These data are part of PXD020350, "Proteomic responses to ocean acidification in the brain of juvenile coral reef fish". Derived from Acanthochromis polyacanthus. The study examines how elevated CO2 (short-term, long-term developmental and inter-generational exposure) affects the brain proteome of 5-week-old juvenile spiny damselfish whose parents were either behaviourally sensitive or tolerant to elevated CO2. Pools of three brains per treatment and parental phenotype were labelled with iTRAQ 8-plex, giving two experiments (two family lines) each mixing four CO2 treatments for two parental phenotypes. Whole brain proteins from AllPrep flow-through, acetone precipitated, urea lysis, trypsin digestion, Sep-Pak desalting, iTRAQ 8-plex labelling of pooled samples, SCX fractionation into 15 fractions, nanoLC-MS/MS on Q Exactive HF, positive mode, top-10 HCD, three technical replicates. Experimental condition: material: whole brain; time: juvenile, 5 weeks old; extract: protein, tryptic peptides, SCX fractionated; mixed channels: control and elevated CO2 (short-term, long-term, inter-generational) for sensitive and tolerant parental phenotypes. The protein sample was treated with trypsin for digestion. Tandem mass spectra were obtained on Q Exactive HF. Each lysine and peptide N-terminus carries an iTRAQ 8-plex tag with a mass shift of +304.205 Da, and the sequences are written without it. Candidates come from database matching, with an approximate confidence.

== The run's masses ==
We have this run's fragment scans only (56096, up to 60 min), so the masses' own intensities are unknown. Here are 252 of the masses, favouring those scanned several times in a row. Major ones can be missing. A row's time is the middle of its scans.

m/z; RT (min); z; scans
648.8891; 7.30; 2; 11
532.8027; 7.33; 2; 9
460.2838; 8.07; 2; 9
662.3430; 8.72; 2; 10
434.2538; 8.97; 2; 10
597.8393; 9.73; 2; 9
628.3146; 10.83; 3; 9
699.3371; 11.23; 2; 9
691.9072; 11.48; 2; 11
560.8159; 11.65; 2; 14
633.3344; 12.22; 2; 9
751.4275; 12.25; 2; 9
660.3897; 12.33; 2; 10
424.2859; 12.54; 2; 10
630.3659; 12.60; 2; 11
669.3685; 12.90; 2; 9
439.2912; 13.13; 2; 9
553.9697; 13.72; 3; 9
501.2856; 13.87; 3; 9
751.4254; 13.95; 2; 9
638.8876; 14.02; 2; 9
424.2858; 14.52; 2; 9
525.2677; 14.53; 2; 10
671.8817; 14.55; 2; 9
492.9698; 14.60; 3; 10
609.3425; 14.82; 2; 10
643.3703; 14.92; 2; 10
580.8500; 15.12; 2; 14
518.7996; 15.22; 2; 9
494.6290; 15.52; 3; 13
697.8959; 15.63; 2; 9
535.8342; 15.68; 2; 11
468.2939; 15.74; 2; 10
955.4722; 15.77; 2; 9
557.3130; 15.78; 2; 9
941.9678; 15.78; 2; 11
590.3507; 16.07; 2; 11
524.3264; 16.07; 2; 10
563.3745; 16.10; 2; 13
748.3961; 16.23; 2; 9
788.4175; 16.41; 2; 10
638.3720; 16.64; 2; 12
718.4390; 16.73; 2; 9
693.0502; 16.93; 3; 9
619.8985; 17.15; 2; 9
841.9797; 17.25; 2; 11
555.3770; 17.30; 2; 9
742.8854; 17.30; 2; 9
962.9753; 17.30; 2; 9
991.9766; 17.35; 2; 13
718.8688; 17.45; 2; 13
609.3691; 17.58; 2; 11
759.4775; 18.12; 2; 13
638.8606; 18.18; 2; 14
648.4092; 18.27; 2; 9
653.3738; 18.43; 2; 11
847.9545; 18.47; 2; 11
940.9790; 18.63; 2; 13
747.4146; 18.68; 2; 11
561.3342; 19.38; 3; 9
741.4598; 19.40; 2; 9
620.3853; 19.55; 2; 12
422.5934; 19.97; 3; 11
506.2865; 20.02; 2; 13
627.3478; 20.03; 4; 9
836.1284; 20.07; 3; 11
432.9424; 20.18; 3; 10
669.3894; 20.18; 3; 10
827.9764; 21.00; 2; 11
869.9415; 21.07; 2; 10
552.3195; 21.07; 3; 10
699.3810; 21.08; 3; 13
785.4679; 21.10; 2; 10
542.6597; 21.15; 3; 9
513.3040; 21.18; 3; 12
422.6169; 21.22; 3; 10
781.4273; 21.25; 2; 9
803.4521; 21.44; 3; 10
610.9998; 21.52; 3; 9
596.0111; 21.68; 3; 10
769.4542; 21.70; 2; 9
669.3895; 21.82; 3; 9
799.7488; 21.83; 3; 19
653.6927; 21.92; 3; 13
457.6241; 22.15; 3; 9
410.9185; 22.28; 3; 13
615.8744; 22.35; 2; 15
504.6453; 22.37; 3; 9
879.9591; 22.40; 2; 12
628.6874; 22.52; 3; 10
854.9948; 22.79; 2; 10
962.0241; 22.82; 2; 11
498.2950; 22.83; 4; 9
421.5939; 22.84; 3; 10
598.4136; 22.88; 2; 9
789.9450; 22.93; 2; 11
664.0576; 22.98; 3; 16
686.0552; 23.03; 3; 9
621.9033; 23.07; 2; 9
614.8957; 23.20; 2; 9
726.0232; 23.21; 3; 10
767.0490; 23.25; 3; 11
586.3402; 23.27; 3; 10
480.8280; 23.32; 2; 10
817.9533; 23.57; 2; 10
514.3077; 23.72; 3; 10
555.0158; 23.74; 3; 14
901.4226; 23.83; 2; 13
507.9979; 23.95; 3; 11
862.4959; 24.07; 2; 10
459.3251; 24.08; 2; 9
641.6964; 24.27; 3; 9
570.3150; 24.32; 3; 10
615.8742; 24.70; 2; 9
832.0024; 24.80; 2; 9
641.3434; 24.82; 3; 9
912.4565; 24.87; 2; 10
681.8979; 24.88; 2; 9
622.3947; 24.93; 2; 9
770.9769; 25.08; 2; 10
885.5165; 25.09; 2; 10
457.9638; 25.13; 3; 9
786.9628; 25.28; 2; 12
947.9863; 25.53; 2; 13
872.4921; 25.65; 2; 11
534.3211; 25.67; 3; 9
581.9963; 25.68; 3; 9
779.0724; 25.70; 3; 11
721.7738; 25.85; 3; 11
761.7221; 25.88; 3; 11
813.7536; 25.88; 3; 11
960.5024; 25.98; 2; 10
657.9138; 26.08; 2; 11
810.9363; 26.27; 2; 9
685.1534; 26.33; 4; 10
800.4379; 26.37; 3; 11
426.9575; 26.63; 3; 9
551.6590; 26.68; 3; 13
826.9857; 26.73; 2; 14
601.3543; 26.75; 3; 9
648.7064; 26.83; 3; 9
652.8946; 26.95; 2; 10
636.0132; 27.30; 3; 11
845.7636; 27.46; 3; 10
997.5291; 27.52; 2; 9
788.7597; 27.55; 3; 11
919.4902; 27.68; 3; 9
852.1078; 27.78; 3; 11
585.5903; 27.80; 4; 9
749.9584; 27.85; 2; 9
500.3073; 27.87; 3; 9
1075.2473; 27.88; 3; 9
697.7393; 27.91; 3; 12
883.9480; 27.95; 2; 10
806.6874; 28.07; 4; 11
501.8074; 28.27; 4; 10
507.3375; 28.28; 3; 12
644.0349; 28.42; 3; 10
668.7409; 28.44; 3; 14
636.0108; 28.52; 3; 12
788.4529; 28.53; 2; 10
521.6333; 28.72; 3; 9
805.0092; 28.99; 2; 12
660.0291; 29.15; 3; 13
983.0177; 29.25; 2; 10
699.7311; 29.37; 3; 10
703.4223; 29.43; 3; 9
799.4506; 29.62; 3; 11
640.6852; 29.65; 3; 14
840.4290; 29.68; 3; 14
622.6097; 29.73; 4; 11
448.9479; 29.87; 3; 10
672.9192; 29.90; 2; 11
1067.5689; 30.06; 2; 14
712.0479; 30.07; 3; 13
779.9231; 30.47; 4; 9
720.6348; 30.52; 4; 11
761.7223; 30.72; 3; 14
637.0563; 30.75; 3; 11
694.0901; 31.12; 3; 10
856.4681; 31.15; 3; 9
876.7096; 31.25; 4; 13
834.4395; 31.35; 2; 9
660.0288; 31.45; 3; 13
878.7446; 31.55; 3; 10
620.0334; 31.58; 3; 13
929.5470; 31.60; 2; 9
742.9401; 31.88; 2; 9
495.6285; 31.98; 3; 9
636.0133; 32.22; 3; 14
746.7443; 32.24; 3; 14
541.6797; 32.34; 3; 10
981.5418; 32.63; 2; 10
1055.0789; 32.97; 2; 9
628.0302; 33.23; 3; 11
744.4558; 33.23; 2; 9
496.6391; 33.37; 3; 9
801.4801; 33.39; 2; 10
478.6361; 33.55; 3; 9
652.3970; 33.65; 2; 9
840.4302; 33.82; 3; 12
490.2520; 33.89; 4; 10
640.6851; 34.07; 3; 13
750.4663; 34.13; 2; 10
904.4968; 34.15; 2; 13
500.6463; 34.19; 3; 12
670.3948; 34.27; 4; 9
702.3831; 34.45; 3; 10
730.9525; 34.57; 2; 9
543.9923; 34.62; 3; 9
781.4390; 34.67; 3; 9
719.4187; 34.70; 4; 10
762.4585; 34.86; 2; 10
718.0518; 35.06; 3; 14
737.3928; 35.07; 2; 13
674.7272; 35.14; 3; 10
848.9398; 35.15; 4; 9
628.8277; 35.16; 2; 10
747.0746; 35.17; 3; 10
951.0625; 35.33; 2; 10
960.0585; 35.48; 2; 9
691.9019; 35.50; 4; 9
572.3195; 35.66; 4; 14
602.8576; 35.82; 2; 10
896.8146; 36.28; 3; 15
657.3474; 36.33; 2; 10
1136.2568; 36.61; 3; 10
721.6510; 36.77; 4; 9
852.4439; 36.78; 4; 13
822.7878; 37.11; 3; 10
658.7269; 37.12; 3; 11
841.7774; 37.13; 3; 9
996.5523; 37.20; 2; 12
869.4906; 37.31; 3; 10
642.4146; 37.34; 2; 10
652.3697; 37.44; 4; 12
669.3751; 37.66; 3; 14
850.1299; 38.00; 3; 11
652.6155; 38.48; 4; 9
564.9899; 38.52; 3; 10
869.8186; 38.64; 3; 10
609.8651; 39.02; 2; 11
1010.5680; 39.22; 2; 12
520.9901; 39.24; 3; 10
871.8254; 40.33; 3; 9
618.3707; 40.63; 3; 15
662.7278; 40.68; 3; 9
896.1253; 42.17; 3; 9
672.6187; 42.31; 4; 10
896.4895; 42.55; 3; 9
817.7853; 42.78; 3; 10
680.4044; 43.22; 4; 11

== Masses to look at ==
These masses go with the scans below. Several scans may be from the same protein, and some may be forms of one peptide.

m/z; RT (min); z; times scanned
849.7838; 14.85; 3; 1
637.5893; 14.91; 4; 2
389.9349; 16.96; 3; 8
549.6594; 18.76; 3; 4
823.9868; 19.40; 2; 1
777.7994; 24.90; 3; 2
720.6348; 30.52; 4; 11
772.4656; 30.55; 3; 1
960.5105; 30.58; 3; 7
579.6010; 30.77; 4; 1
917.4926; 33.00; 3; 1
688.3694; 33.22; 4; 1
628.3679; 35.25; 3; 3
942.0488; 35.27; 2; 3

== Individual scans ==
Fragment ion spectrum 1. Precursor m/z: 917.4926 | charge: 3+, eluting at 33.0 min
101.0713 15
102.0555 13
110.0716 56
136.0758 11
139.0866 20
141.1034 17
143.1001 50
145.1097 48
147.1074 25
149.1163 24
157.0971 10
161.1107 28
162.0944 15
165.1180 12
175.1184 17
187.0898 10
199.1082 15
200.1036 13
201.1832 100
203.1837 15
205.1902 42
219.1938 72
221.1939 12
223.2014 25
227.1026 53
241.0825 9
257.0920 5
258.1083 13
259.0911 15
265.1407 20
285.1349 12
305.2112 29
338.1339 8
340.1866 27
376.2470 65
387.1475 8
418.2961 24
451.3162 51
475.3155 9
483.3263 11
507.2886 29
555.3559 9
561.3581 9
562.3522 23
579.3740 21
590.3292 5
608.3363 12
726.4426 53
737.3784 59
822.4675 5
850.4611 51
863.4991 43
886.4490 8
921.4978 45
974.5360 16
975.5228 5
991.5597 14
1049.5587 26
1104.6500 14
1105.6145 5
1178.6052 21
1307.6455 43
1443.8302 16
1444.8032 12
Top hit: AMTELAQEEPELLQHFQK (99%)
Fragment assignments:
- b1, 376.2470
- b4, 737.3784
- immonium H, 110.0716
- internal EP, 227.1026
- y3, 726.4426
- y1, 451.3162
- b5, 850.4611
- b6, 921.4978
- y4, 863.4991
- b9, 1307.6455
- b2, 507.2886
- tag ion, 305.2112
- internal PEL, 340.1866
- b7, 1049.5587
- y2-NH3, 562.3522
- y2, 579.3740
- b8, 1178.6052
- y9, 1443.8302
- y5-NH3, 974.5360
- internal EE, 259.0911
- immonium Q, 101.0713
- internal EP-CO, 199.1082
- y5, 991.5597
- y6, 1104.6500
- internal AQ, 200.1036
- immonium E, 102.0555
- internal QE, 258.1083
- internal HF, 285.1349
- b3, 608.3363
- internal EE-H2O, 241.0825
- internal QEE, 387.1475
- b3-H2O, 590.3292
- a5, 822.4675

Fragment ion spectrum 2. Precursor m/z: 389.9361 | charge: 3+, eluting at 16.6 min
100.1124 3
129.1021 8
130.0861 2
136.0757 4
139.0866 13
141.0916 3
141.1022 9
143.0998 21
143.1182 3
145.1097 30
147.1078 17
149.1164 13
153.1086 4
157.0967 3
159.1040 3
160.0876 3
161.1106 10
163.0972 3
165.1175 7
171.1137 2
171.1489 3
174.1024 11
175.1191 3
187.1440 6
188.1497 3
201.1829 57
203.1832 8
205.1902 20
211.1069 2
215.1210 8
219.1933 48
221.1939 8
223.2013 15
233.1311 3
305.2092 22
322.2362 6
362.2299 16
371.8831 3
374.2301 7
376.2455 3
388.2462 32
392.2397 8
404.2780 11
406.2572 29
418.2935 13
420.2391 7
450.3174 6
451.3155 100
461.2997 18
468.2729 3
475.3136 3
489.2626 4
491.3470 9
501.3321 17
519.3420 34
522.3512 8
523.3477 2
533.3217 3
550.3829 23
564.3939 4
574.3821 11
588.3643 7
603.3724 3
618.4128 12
Top hit: not identified

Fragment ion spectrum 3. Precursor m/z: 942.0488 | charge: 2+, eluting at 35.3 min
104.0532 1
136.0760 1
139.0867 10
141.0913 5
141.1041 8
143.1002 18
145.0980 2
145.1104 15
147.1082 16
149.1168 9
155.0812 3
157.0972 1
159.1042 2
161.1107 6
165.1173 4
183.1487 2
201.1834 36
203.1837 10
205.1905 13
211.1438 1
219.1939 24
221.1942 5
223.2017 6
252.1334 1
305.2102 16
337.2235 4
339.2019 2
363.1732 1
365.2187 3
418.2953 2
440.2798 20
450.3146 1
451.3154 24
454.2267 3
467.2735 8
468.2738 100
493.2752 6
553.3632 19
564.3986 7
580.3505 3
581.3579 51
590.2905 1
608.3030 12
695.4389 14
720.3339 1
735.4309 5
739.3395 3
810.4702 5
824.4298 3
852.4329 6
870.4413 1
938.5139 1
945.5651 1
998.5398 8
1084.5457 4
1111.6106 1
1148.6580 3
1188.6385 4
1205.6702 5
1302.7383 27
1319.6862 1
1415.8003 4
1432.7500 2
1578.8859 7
Top hit: YLPGPLQDMLK (99%)
Fragment assignments:
- b1, 468.2738
- b2, 581.3579
- y9, 1302.7383
- y1, 451.3154
- a1, 440.2798
- a2, 553.3632
- tag ion, 305.2102
- y3, 695.4389
- internal PGPLQD, 608.3030
- y2, 564.3986
- internal PGPLQ, 493.2752
- y4, 810.4702
- y8, 1205.6702
- b4, 735.4309
- y10, 1415.8003
- b8, 1188.6385
- internal PLQD, 454.2267
- y7, 1148.6580
- internal LPGP, 365.2187
- internal PG, 155.0812
- internal LP-CO, 183.1487
- internal PLQ, 339.2019
- y5, 938.5139
- b6, 945.5651
- immonium Y, 136.0760
- internal LP, 211.1438
- immonium M, 104.0532
- b9, 1319.6862
- internal PGP, 252.1334

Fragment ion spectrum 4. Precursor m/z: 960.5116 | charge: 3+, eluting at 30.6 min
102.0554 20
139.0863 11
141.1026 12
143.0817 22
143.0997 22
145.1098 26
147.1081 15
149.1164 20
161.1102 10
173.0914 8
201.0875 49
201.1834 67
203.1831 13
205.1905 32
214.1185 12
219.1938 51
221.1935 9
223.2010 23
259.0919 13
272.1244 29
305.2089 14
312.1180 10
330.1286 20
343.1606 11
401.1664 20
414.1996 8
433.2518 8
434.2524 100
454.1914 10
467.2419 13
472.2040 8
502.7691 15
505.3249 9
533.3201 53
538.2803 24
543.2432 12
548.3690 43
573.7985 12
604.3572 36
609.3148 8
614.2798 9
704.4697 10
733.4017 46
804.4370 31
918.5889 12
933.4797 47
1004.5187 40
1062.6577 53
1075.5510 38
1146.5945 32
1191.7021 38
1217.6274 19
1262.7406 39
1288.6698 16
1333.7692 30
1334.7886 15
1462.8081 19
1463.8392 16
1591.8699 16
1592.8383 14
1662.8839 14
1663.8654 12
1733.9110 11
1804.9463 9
Top hit: EVAEAEAAAAAEEAAEGSLTRPK (99%)
Fragment assignments:
- b1, 434.2524
- b2, 533.3201
- y7, 1062.6577
- internal AE, 201.0875
- b6, 933.4797
- b4, 733.4017
- y2, 548.3690
- b7, 1004.5187
- y9, 1262.7406
- y8, 1191.7021
- b8, 1075.5510
- b3, 604.3572
- b9, 1146.5945
- b5, 804.4370
- y10, 1333.7692
- internal AEA, 272.1244
- internal AA, 143.0817
- internal AEAE, 401.1664
- immonium E, 102.0554
- internal EAE, 330.1286
- b10, 1217.6274
- y11, 1462.8081
- y12, 1591.8699
- b11, 1288.6698
- tag ion, 305.2089
- y13, 1662.8839
- internal EE, 259.0919
- internal AAA, 214.1185
- y5, 918.5889
- internal AEAA, 343.1606
- y14, 1733.9110
- y3, 704.4697
- internal EAE-H2O, 312.1180
- y15, 1804.9463
- a2, 505.3249
- internal AE-CO, 173.0914

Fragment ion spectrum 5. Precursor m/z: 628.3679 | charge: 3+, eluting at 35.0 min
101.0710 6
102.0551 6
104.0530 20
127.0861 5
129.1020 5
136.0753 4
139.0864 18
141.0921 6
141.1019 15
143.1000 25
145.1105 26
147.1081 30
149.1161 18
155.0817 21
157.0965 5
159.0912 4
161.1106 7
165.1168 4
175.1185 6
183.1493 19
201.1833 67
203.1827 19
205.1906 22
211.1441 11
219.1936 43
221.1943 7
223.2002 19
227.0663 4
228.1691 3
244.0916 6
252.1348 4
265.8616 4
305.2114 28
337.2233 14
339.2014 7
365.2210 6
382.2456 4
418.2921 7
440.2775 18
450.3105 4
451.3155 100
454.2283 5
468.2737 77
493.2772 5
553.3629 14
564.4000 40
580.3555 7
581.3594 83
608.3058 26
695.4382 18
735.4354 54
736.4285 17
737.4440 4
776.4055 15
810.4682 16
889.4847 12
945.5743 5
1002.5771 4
The same neutral mass as scan 3, at another charge and at about the same time. The peaks in common include scan 3's b1, b2, b4, b6, y1, y2, y3 and y4.
Top hit: YLPGPLQDMLK (99%)
Fragment assignments:
- y1, 451.3155
- b2, 581.3594
- b1, 468.2737
- b4, 735.4354
- y2, 564.4000
- tag ion, 305.2114
- internal PGPLQD, 608.3058
- internal PG, 155.0817
- immonium M, 104.0530
- internal LP-CO, 183.1493
- y3, 695.4382
- a1, 440.2775
- y4, 810.4682
- a2, 553.3629
- internal LP, 211.1441
- internal PLQ, 339.2014
- immonium Q, 101.0710
- internal QD, 244.0916
- internal PLQD, 454.2283
- internal PG-CO, 127.0861
- internal PGPLQ, 493.2772
- b6, 945.5743
- immonium Y, 136.0753
- internal PGP, 252.1348

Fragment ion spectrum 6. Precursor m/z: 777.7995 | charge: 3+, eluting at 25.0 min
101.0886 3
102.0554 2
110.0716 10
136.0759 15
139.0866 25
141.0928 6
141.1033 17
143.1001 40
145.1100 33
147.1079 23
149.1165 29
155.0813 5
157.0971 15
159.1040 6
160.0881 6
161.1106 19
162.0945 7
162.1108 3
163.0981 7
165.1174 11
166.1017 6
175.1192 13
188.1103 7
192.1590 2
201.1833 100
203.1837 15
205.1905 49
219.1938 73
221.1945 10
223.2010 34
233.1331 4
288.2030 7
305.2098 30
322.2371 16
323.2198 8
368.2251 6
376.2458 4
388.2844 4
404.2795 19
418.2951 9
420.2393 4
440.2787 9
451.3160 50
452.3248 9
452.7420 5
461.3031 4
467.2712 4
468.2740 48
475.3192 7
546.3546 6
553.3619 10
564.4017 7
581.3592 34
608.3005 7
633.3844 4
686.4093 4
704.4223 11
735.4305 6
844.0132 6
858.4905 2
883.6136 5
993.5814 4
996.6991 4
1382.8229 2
Compared with scan 3, this peptide measures about 448.29 Da heavier. The peaks in common include that scan's b1, b2, b4 and y1.
Top hit: YLPGPLQDM[+15.9949]LKK (99%)
Fragment assignments:
- y1, 451.3160
- b1, 468.2740
- b2, 581.3592
- tag ion, 305.2098
- immonium Y, 136.0759
- a2, 553.3619
- a1, 440.2787
- b4, 735.4305
- y2, 883.6136
- y3, 996.6991

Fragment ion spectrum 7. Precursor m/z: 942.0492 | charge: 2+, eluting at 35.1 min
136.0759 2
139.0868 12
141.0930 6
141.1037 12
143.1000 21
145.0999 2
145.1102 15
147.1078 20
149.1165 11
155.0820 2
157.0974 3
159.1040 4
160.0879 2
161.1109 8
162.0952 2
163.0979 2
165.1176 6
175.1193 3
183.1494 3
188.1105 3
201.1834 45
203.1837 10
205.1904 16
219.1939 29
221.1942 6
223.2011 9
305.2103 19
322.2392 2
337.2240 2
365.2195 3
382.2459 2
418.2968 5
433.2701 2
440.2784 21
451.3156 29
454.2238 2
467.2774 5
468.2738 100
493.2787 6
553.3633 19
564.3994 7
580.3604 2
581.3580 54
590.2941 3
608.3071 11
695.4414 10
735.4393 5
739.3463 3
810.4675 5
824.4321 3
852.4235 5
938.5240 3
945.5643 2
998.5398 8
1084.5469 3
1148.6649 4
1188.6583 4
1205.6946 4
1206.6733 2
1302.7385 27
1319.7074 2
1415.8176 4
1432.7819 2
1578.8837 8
Same precursor as scan 3 and at about the same time. Shared peaks include that scan's y2, y3, y4, y5, y7, y8, y9 and y10.
Top hit: YLPGPLQDMLK (99%)
Fragment assignments:
- b1, 468.2738
- b2, 581.3580
- y1, 451.3156
- y9, 1302.7385
- a1, 440.2784
- a2, 553.3633
- tag ion, 305.2103
- internal PGPLQD, 608.3071
- y3, 695.4414
- y2, 564.3994
- internal PGPLQ, 493.2787
- b4, 735.4393
- y4, 810.4675
- y10, 1415.8176
- b8, 1188.6583
- y8, 1205.6946
- y7, 1148.6649
- y5, 938.5240
- internal LPGP, 365.2195
- immonium Y, 136.0759
- b10, 1432.7819
- internal PG, 155.0820
- b9, 1319.7074
- b6, 945.5643

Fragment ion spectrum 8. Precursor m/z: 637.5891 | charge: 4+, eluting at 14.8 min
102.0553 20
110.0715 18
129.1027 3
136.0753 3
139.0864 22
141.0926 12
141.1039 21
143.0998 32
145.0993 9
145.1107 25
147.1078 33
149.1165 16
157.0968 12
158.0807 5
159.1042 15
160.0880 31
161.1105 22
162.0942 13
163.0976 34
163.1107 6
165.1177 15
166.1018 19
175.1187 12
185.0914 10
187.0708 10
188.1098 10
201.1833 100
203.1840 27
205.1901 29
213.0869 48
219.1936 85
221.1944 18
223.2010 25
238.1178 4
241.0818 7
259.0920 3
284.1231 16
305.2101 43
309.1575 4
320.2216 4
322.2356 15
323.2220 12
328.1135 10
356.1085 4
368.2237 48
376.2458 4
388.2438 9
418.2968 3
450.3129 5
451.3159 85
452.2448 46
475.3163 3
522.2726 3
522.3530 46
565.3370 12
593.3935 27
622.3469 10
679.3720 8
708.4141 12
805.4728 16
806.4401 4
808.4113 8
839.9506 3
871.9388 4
Top hit: M[+15.9949]LGGEEKEEDPDAAK (99%)
Fragment assignments:
- y1, 451.3159
- b1, 452.2448
- y2, 522.3530
- tag ion, 305.2101
- y3, 593.3935
- immonium E, 102.0553
- y5, 805.4728
- internal PDA, 284.1231
- b2, 565.3370
- y4, 708.4141
- b3, 622.3469
- internal DPD, 328.1135
- b4, 679.3720
- b5, 808.4113
- b10^2+, 871.9388

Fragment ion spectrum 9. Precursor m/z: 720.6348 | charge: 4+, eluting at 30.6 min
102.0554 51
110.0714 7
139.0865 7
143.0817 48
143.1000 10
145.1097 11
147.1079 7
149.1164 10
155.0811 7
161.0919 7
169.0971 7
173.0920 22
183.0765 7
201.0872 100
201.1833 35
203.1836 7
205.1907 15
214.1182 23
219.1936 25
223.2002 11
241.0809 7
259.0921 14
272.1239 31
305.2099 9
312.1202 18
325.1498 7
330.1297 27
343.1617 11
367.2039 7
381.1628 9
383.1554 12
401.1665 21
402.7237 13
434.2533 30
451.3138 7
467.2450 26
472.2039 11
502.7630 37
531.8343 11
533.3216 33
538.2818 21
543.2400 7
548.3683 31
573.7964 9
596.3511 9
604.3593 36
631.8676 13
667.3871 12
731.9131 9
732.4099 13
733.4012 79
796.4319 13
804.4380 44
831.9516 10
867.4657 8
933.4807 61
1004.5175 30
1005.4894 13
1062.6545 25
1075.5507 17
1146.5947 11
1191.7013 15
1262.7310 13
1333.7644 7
The same neutral mass as scan 4, at another charge and at about the same time. Recurring here: scan 4's b7, b8, b9, y2, y7, y8, y9 and y10.
Top hit: EVAEAEAAAAAEEAAEGSLTRPK (99%)
Fragment assignments:
- internal AE, 201.0872
- b4, 733.4012
- b6, 933.4807
- immonium E, 102.0554
- internal AA, 143.0817
- b5, 804.4380
- b3, 604.3593
- b2, 533.3216
- internal AEA, 272.1239
- y2, 548.3683
- b7, 1004.5175
- b1, 434.2533
- internal EAE, 330.1297
- y7, 1062.6545
- internal AAA, 214.1182
- internal AE-CO, 173.0920
- internal AEAE, 401.1665
- internal EAE-H2O, 312.1202
- b8, 1075.5507
- y8, 1191.7013
- internal EE, 259.0921
- y9, 1262.7310
- y9^2+, 631.8676
- y11^2+ iso1, 732.4099
- y12^2+, 796.4319
- y10^2+, 667.3871
- b9, 1146.5947
- y7^2+, 531.8343
- internal AEAA, 343.1617
- y13^2+, 831.9516
- y11^2+, 731.9131
- tag ion, 305.2099
- y8^2+, 596.3511
- y14^2+, 867.4657
- internal AE-H2O, 183.0765
- y1, 451.3138
- y10, 1333.7644
- internal EE-H2O, 241.0809

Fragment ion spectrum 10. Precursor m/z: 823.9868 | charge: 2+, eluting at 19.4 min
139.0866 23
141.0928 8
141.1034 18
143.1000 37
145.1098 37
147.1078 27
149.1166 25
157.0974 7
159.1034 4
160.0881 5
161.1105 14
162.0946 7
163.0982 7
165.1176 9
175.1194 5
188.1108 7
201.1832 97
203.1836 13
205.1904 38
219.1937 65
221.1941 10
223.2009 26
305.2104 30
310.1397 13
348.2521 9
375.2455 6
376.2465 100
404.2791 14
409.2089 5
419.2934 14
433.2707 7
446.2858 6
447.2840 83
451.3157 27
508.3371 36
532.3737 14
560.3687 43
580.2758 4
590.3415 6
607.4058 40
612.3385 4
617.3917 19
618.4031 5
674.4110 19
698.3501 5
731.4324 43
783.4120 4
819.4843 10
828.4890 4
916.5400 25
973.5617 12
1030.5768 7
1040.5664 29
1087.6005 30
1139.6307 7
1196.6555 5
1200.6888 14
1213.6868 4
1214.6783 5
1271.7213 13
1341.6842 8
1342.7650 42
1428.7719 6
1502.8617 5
Top hit: AALGGGPPDVGK (99%)
Fragment assignments:
- b1, 376.2465
- b2, 447.2840
- b3, 560.3687
- b6, 731.4324
- y3, 607.4058
- y2, 508.3371
- y9, 1087.6005
- tag ion, 305.2104
- b9, 1040.5664
- y1, 451.3157
- y6, 916.5400
- b5, 674.4110
- b4, 617.3917
- a3, 532.3737
- a2, 419.2934
- y10, 1200.6888
- internal PPD, 310.1397
- y11, 1271.7213
- y7, 973.5617
- y5, 819.4843
- a1, 348.2521
- y8, 1030.5768
- internal VG, 157.0974
- b10, 1139.6307
- b11, 1196.6555
- internal PPDV, 409.2089
- b7, 828.4890

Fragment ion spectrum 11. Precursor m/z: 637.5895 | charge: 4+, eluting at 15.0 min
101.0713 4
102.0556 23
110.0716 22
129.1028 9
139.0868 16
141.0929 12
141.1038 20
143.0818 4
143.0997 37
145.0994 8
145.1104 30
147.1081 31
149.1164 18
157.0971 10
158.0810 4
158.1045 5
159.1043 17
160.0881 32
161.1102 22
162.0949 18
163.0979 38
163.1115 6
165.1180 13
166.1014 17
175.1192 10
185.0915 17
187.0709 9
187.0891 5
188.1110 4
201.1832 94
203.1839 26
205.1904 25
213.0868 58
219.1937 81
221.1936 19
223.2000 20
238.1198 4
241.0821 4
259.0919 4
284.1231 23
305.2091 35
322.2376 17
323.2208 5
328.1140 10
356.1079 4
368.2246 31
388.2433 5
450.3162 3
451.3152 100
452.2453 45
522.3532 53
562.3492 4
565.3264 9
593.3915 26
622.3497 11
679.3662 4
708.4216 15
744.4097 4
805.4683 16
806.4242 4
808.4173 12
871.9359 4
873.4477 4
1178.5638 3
The same precursor as scan 8 and at about the same time. The peaks in common include scan 8's b4, b5, b10^2+, y1, y2, y3, y4 and y5.
Top hit: M[+15.9949]LGGEEKEEDPDAAK (99%)
Fragment assignments:
- y1, 451.3152
- y2, 522.3532
- b1, 452.2453
- tag ion, 305.2091
- y3, 593.3915
- internal PDA, 284.1231
- immonium E, 102.0556
- y5, 805.4683
- y4, 708.4216
- b5, 808.4173
- b3, 622.3497
- internal DPD, 328.1140
- b2, 565.3264
- b10^2+, 871.9359
- b4, 679.3662
- y8, 1178.5638

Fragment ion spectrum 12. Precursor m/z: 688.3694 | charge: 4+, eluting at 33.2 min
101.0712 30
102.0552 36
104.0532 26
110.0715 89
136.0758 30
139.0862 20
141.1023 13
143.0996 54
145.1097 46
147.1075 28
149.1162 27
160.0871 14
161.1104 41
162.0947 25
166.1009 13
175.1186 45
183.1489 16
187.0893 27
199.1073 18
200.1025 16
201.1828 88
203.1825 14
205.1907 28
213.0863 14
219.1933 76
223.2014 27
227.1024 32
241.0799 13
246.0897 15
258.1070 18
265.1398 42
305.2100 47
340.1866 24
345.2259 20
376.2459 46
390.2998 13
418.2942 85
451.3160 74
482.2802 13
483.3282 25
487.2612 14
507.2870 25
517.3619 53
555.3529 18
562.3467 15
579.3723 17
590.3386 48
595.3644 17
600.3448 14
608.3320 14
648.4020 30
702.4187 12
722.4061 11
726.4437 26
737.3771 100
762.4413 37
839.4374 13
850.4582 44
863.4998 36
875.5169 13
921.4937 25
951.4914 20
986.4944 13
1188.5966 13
The same neutral mass as scan 1, at another charge and at about the same time. Shared peaks include scan 1's b3, b4, b5, b6, y1, y2, y3 and y4.
Top hit: AMTELAQEEPELLQHFQK (99%)
Fragment assignments:
- b4, 737.3771
- immonium H, 110.0715
- y1, 451.3160
- tag ion, 305.2100
- b1, 376.2459
- b5, 850.4582
- immonium E, 102.0552
- y4, 863.4998
- immonium Q, 101.0712
- y3, 726.4437
- immonium M, 104.0532
- b6, 921.4937
- b2, 507.2870
- internal PEL, 340.1866
- y2, 579.3723
- y2-NH3, 562.3467
- b3, 608.3320
- y9^2+, 722.4061

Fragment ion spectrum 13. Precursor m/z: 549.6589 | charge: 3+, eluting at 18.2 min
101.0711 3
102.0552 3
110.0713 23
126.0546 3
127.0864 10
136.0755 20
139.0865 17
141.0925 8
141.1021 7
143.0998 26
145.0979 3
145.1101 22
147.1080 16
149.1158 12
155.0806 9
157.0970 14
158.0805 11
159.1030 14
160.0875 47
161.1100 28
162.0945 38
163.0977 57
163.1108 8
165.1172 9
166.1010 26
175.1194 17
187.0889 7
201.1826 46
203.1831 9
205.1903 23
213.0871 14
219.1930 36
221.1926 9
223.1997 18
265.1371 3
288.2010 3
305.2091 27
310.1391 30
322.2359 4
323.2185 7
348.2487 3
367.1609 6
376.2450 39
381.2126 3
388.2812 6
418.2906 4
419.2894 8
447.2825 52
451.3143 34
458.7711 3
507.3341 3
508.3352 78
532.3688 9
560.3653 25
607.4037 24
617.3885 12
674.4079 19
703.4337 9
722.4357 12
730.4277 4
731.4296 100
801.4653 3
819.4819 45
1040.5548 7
Same neutral mass as scan 10, at another charge. Recurring here: that scan's b4, b5, b6, b9, y1, y2, y3 and y5.
Top hit: AALGGGPPDVGK (99%)
Fragment assignments:
- b6, 731.4296
- y2, 508.3352
- b2, 447.2825
- y5, 819.4819
- b1, 376.2450
- y1, 451.3143
- internal PPD, 310.1391
- tag ion, 305.2091
- b3, 560.3653
- y3, 607.4037
- b5, 674.4079
- y4, 722.4357
- b4, 617.3885
- a6, 703.4337
- a3, 532.3688
- a2, 419.2894
- b9, 1040.5548
- internal GPPD, 367.1609
- y6^2+, 458.7711
- y5-H2O, 801.4653
- a1, 348.2487

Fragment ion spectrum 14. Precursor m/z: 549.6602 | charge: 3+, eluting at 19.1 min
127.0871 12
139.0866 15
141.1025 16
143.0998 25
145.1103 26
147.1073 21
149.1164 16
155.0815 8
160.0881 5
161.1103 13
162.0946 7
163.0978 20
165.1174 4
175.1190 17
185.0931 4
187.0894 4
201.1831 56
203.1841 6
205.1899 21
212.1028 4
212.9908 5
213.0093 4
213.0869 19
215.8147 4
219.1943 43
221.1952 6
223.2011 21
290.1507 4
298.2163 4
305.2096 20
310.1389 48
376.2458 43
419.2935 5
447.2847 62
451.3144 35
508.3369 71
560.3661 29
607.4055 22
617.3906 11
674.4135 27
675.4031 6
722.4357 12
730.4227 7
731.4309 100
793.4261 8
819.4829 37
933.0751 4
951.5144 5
The same neutral mass as scan 10, at another charge and at about the same time. Recurring here: scan 10's b3, b4, b5, b6, y1, y2, y3 and y5.
Top hit: AALGGGPPDVGK (99%)
Fragment assignments:
- b6, 731.4309
- y2, 508.3369
- b2, 447.2847
- internal PPD, 310.1389
- b1, 376.2458
- y5, 819.4829
- y1, 451.3144
- b3, 560.3661
- b5, 674.4135
- y3, 607.4055
- tag ion, 305.2096
- internal PD, 213.0869
- internal GP-CO, 127.0871
- y4, 722.4357
- b4, 617.3906
- internal GP, 155.0815
- a2, 419.2935
- internal GGP, 212.1028
- internal PD-CO, 185.0931

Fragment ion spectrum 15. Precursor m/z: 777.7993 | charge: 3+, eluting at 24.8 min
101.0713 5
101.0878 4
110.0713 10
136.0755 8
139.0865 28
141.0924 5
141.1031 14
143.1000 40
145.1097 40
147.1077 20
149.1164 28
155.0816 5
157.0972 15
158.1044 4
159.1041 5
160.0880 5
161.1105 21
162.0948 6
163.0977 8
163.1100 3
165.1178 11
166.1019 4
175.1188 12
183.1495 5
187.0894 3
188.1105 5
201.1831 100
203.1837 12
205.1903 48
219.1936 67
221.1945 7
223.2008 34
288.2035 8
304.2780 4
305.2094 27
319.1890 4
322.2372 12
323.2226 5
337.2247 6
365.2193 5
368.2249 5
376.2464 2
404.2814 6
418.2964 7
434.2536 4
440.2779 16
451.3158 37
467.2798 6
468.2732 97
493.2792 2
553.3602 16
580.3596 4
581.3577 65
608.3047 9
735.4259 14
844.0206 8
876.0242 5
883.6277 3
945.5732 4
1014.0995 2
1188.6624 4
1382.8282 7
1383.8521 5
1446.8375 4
The same precursor as scan 6 and at about the same time. Shared peaks include that scan's b1, b2, b4, y1 and y2.
Top hit: YLPGPLQDM[+15.9949]LKK (99%)
Fragment assignments:
- b1, 468.2732
- b2, 581.3577
- y1, 451.3158
- a2, 553.3602
- a1, 440.2779
- b4, 735.4259
- internal PGPLQD, 608.3047
- y10-CH4SO^2+, 844.0206
- immonium Y, 136.0755
- y10^2+, 876.0242
- immonium Q, 101.0713
- internal LPGP, 365.2193
- b6, 945.5732
- b8, 1188.6624
- y2, 883.6277
- internal PGPLQ, 493.2792

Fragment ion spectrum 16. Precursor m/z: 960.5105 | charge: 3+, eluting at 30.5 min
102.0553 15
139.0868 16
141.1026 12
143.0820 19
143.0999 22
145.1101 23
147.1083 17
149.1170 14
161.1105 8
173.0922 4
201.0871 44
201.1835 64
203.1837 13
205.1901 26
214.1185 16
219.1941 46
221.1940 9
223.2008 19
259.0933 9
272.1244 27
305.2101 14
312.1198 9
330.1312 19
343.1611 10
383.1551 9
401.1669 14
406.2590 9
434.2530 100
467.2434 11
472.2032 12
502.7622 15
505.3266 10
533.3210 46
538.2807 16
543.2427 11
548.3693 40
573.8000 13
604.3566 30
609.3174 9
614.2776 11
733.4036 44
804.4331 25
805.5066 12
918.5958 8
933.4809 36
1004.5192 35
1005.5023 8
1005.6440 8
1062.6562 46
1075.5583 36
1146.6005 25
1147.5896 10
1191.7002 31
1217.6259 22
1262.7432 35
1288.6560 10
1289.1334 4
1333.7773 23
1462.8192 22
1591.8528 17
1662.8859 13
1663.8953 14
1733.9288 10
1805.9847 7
The same neutral mass as scan 9, in a different charge state and at about the same time. The peaks in common include scan 9's b7, b8, b9, y2, y7, y8, y9 and y10.
Top hit: EVAEAEAAAAAEEAAEGSLTRPK (99%)
Fragment assignments:
- b1, 434.2530
- b2, 533.3210
- y7, 1062.6562
- internal AE, 201.0871
- b4, 733.4036
- y2, 548.3693
- b6, 933.4809
- b8, 1075.5583
- b7, 1004.5192
- y9, 1262.7432
- y8, 1191.7002
- b3, 604.3566
- internal AEA, 272.1244
- b5, 804.4331
- b9, 1146.6005
- y10, 1333.7773
- y11, 1462.8192
- b10, 1217.6259
- internal AA, 143.0820
- internal EAE, 330.1312
- y12, 1591.8528
- internal AAA, 214.1185
- immonium E, 102.0553
- internal AEAE, 401.1669
- y13 iso1, 1663.8953
- tag ion, 305.2101
- y13, 1662.8859
- y4, 805.5066
- a2, 505.3266
- internal AEAA, 343.1611
- b11, 1288.6560
- y14, 1733.9288
- internal EAE-H2O, 312.1198
- internal EE, 259.0933
- a1, 406.2590
- y6, 1005.6440
- y5, 918.5958
- internal AE-CO, 173.0922

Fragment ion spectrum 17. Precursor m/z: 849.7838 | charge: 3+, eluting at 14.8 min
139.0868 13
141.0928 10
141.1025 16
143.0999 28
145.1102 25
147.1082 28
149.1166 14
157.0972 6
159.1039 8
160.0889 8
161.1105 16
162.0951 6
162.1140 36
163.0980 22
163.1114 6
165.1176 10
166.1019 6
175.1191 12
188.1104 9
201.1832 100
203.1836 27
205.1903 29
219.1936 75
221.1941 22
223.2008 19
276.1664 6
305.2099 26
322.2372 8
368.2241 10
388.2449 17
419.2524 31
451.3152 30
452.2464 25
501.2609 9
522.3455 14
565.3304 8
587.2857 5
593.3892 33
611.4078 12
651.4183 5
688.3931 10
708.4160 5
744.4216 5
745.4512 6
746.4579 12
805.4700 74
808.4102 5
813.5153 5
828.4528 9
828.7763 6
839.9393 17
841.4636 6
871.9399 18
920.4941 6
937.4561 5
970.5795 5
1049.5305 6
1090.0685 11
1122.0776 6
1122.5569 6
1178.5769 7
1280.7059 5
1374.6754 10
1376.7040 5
The same neutral mass as scan 11, at another charge and at about the same time. Shared peaks include scan 11's b2, b5, b10^2+, y1, y3, y4, y5 and y8.
Top hit: M[+15.9949]LGGEEKEEDPDAAK (99%)
Fragment assignments:
- y5, 805.4700
- y3, 593.3892
- y1, 451.3152
- tag ion, 305.2099
- b1, 452.2464
- b10^2+, 871.9399
- precursor-CH4SO^3+, 828.4528
- b2, 565.3304
- y8, 1178.5769
- y6, 920.4941
- y7, 1049.5305
- b5, 808.4102
- b6, 937.4561
- y4, 708.4160

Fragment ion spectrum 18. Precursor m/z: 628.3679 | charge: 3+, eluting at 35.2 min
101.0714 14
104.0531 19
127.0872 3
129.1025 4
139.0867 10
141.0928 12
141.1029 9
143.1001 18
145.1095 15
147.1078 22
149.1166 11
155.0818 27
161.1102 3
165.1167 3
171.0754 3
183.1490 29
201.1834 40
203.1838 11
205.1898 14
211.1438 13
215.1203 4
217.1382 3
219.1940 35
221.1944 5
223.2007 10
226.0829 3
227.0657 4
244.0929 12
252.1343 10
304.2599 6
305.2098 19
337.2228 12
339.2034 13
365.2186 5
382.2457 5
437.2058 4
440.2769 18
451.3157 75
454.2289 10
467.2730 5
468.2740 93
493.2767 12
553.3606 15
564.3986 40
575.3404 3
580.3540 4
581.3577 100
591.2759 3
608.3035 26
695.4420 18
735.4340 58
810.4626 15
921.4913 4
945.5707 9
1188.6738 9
The same precursor as scan 5 and at about the same time. Recurring here: scan 5's b1, b2, b4, b6, y1, y2, y3 and y4.
Top hit: YLPGPLQDMLK (99%)
Fragment assignments:
- b2, 581.3577
- b1, 468.2740
- y1, 451.3157
- b4, 735.4340
- y2, 564.3986
- internal LP-CO, 183.1490
- internal PG, 155.0818
- internal PGPLQD, 608.3035
- tag ion, 305.2098
- immonium M, 104.0531
- a1, 440.2769
- y3, 695.4420
- a2, 553.3606
- y4, 810.4626
- immonium Q, 101.0714
- internal PLQ, 339.2034
- internal LP, 211.1438
- internal PGPLQ, 493.2767
- internal QD, 244.0929
- internal PLQD, 454.2289
- internal PGP, 252.1343
- b6, 945.5707
- b8, 1188.6738
- internal LPGP, 365.2186
- y5-NH3, 921.4913
- internal PG-CO, 127.0872

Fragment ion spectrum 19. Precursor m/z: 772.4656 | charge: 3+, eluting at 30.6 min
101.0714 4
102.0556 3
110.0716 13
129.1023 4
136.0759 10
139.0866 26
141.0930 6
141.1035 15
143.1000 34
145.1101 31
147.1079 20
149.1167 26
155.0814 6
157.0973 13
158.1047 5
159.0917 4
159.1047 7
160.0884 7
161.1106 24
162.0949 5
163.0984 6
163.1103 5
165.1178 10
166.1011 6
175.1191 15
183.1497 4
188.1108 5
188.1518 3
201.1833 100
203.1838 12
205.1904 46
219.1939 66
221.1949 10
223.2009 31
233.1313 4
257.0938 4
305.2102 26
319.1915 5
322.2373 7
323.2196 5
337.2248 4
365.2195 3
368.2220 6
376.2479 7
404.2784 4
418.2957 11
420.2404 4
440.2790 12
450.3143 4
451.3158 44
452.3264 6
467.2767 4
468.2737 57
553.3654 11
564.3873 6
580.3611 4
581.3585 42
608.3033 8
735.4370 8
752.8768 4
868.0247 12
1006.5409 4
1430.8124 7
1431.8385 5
Compared with scan 15, the neutral mass is about 16.00 Da lighter. Shared peaks include that scan's b1, b2, b4 and y1. Moved by the same mass, divided by the ion's charge: scan 15's y10^2+ to 868.0247.
Top hit: YLPGPLQDMLKK (90%)
Fragment assignments:
- b1, 468.2737
- y1, 451.3158
- b2, 581.3585
- tag ion, 305.2102
- y10^2+, 868.0247
- a1, 440.2790
- a2, 553.3654
- immonium Y, 136.0759
- b4, 735.4370
- internal PGPLQD, 608.3033
- immonium Q, 101.0714
- internal LPGP, 365.2195

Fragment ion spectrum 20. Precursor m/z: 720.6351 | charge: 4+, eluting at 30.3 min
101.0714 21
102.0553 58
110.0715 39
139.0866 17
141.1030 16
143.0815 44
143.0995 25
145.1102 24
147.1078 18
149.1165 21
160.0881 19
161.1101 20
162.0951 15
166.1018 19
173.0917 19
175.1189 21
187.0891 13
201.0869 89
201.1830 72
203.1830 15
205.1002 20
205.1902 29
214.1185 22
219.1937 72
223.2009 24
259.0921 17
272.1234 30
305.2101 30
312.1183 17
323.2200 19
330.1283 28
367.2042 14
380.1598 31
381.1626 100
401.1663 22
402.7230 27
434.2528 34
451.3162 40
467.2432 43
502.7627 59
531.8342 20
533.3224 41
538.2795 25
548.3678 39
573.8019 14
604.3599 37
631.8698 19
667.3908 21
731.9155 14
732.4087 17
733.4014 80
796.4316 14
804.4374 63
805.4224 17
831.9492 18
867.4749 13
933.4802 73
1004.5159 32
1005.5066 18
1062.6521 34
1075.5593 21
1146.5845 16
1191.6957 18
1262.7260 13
The same precursor as scan 9 and at about the same time. Recurring here: scan 9's y8, y9, y9^2+, y10^2+, y11^2+, y12^2+, y13^2+ and y14^2+.
Top hit: EVAEAEAAAAAEEAAEGSLTRPK (99%)
Fragment assignments:
- b4, 733.4014
- b6, 933.4802
- b5, 804.4374
- immonium E, 102.0553
- b2, 533.3224
- y1, 451.3162
- y2, 548.3678
- b3, 604.3599
- b1, 434.2528
- y7, 1062.6521
- b7, 1004.5159
- internal AEA, 272.1234
- tag ion, 305.2101
- internal EAE, 330.1283
- internal AAA, 214.1185
- internal AEAE, 401.1663
- y10^2+, 667.3908
- b8, 1075.5593
- y7^2+, 531.8342
- y9^2+, 631.8698
- y13^2+, 831.9492
- y8, 1191.6957
- internal EAE-H2O, 312.1183
- b9, 1146.5845
- y12^2+, 796.4316
- y11^2+, 731.9155
- y9, 1262.7260
- y14^2+, 867.4749

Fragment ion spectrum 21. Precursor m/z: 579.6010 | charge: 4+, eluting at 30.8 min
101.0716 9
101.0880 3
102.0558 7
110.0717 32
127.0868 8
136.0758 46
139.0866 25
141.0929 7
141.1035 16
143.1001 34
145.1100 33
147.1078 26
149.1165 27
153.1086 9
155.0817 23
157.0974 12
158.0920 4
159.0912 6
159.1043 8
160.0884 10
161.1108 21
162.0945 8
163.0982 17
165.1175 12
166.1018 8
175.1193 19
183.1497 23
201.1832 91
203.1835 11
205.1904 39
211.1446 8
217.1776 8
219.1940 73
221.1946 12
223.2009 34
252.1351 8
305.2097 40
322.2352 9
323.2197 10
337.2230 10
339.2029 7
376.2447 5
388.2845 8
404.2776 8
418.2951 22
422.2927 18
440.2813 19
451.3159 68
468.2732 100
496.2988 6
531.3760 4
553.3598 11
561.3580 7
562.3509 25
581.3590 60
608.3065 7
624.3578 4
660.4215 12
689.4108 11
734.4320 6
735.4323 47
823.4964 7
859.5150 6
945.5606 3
The same neutral mass as scan 19, in a different charge state and at about the same time. Shared peaks include scan 19's b1, b2, b4 and y1.
Top hit: YLPGPLQDMLKK (90%)
Fragment assignments:
- b1, 468.2732
- y1, 451.3159
- b2, 581.3590
- b4, 735.4323
- immonium Y, 136.0758
- tag ion, 305.2097
- a1, 440.2813
- a2, 553.3598
- immonium Q, 101.0716
- internal PGP, 252.1351
- internal PLQ, 339.2029
- y10-NH3^2+, 859.5150
- b6, 945.5606

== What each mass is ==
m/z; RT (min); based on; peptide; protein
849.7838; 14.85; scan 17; M[+15.9949]LGGEEKEEDPDAAK; Complexin 2a (A0A3Q1ESE9)
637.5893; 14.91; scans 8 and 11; M[+15.9949]LGGEEKEEDPDAAK; Complexin 2a (A0A3Q1ESE9)
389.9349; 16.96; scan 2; unknown; -
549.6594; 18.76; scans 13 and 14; AALGGGPPDVGK; Complexin 2a (A0A3Q1ESE9)
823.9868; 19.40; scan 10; AALGGGPPDVGK; Complexin 2a (A0A3Q1ESE9)
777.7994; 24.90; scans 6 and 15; YLPGPLQDM[+15.9949]LKK; Complexin 2a (A0A3Q1ESE9)
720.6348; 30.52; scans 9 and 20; EVAEAEAAAAAEEAAEGSLTRPK; Complexin 2a (A0A3Q1ESE9)
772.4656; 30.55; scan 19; YLPGPLQDMLKK; Complexin 2a (A0A3Q1ESE9)
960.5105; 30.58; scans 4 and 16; EVAEAEAAAAAEEAAEGSLTRPK; Complexin 2a (A0A3Q1ESE9)
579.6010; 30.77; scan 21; YLPGPLQDMLKK; Complexin 2a (A0A3Q1ESE9)
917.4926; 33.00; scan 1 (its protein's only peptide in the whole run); AMTELAQEEPELLQHFQK; Peroxisomal biogenesis factor 19 (A0A3Q1G295) (rests on one peptide)
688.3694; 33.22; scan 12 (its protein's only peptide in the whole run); AMTELAQEEPELLQHFQK; Peroxisomal biogenesis factor 19 (A0A3Q1G295) (rests on one peptide)
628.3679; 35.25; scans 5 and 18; YLPGPLQDMLK; Complexin 2a (A0A3Q1ESE9)
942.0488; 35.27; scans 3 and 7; YLPGPLQDMLK; Complexin 2a (A0A3Q1ESE9)

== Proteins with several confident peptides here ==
- Scans 3, 4, 5, 6, 7, 8, 9, 10, 11, 13, 14, 15, 16, 17, 18, 19, 20 and 21: 5 peptides of Complexin 2a (A0A3Q1ESE9). These scans cover residues 7-33, 77-99 and 122-133 of its 133 residues.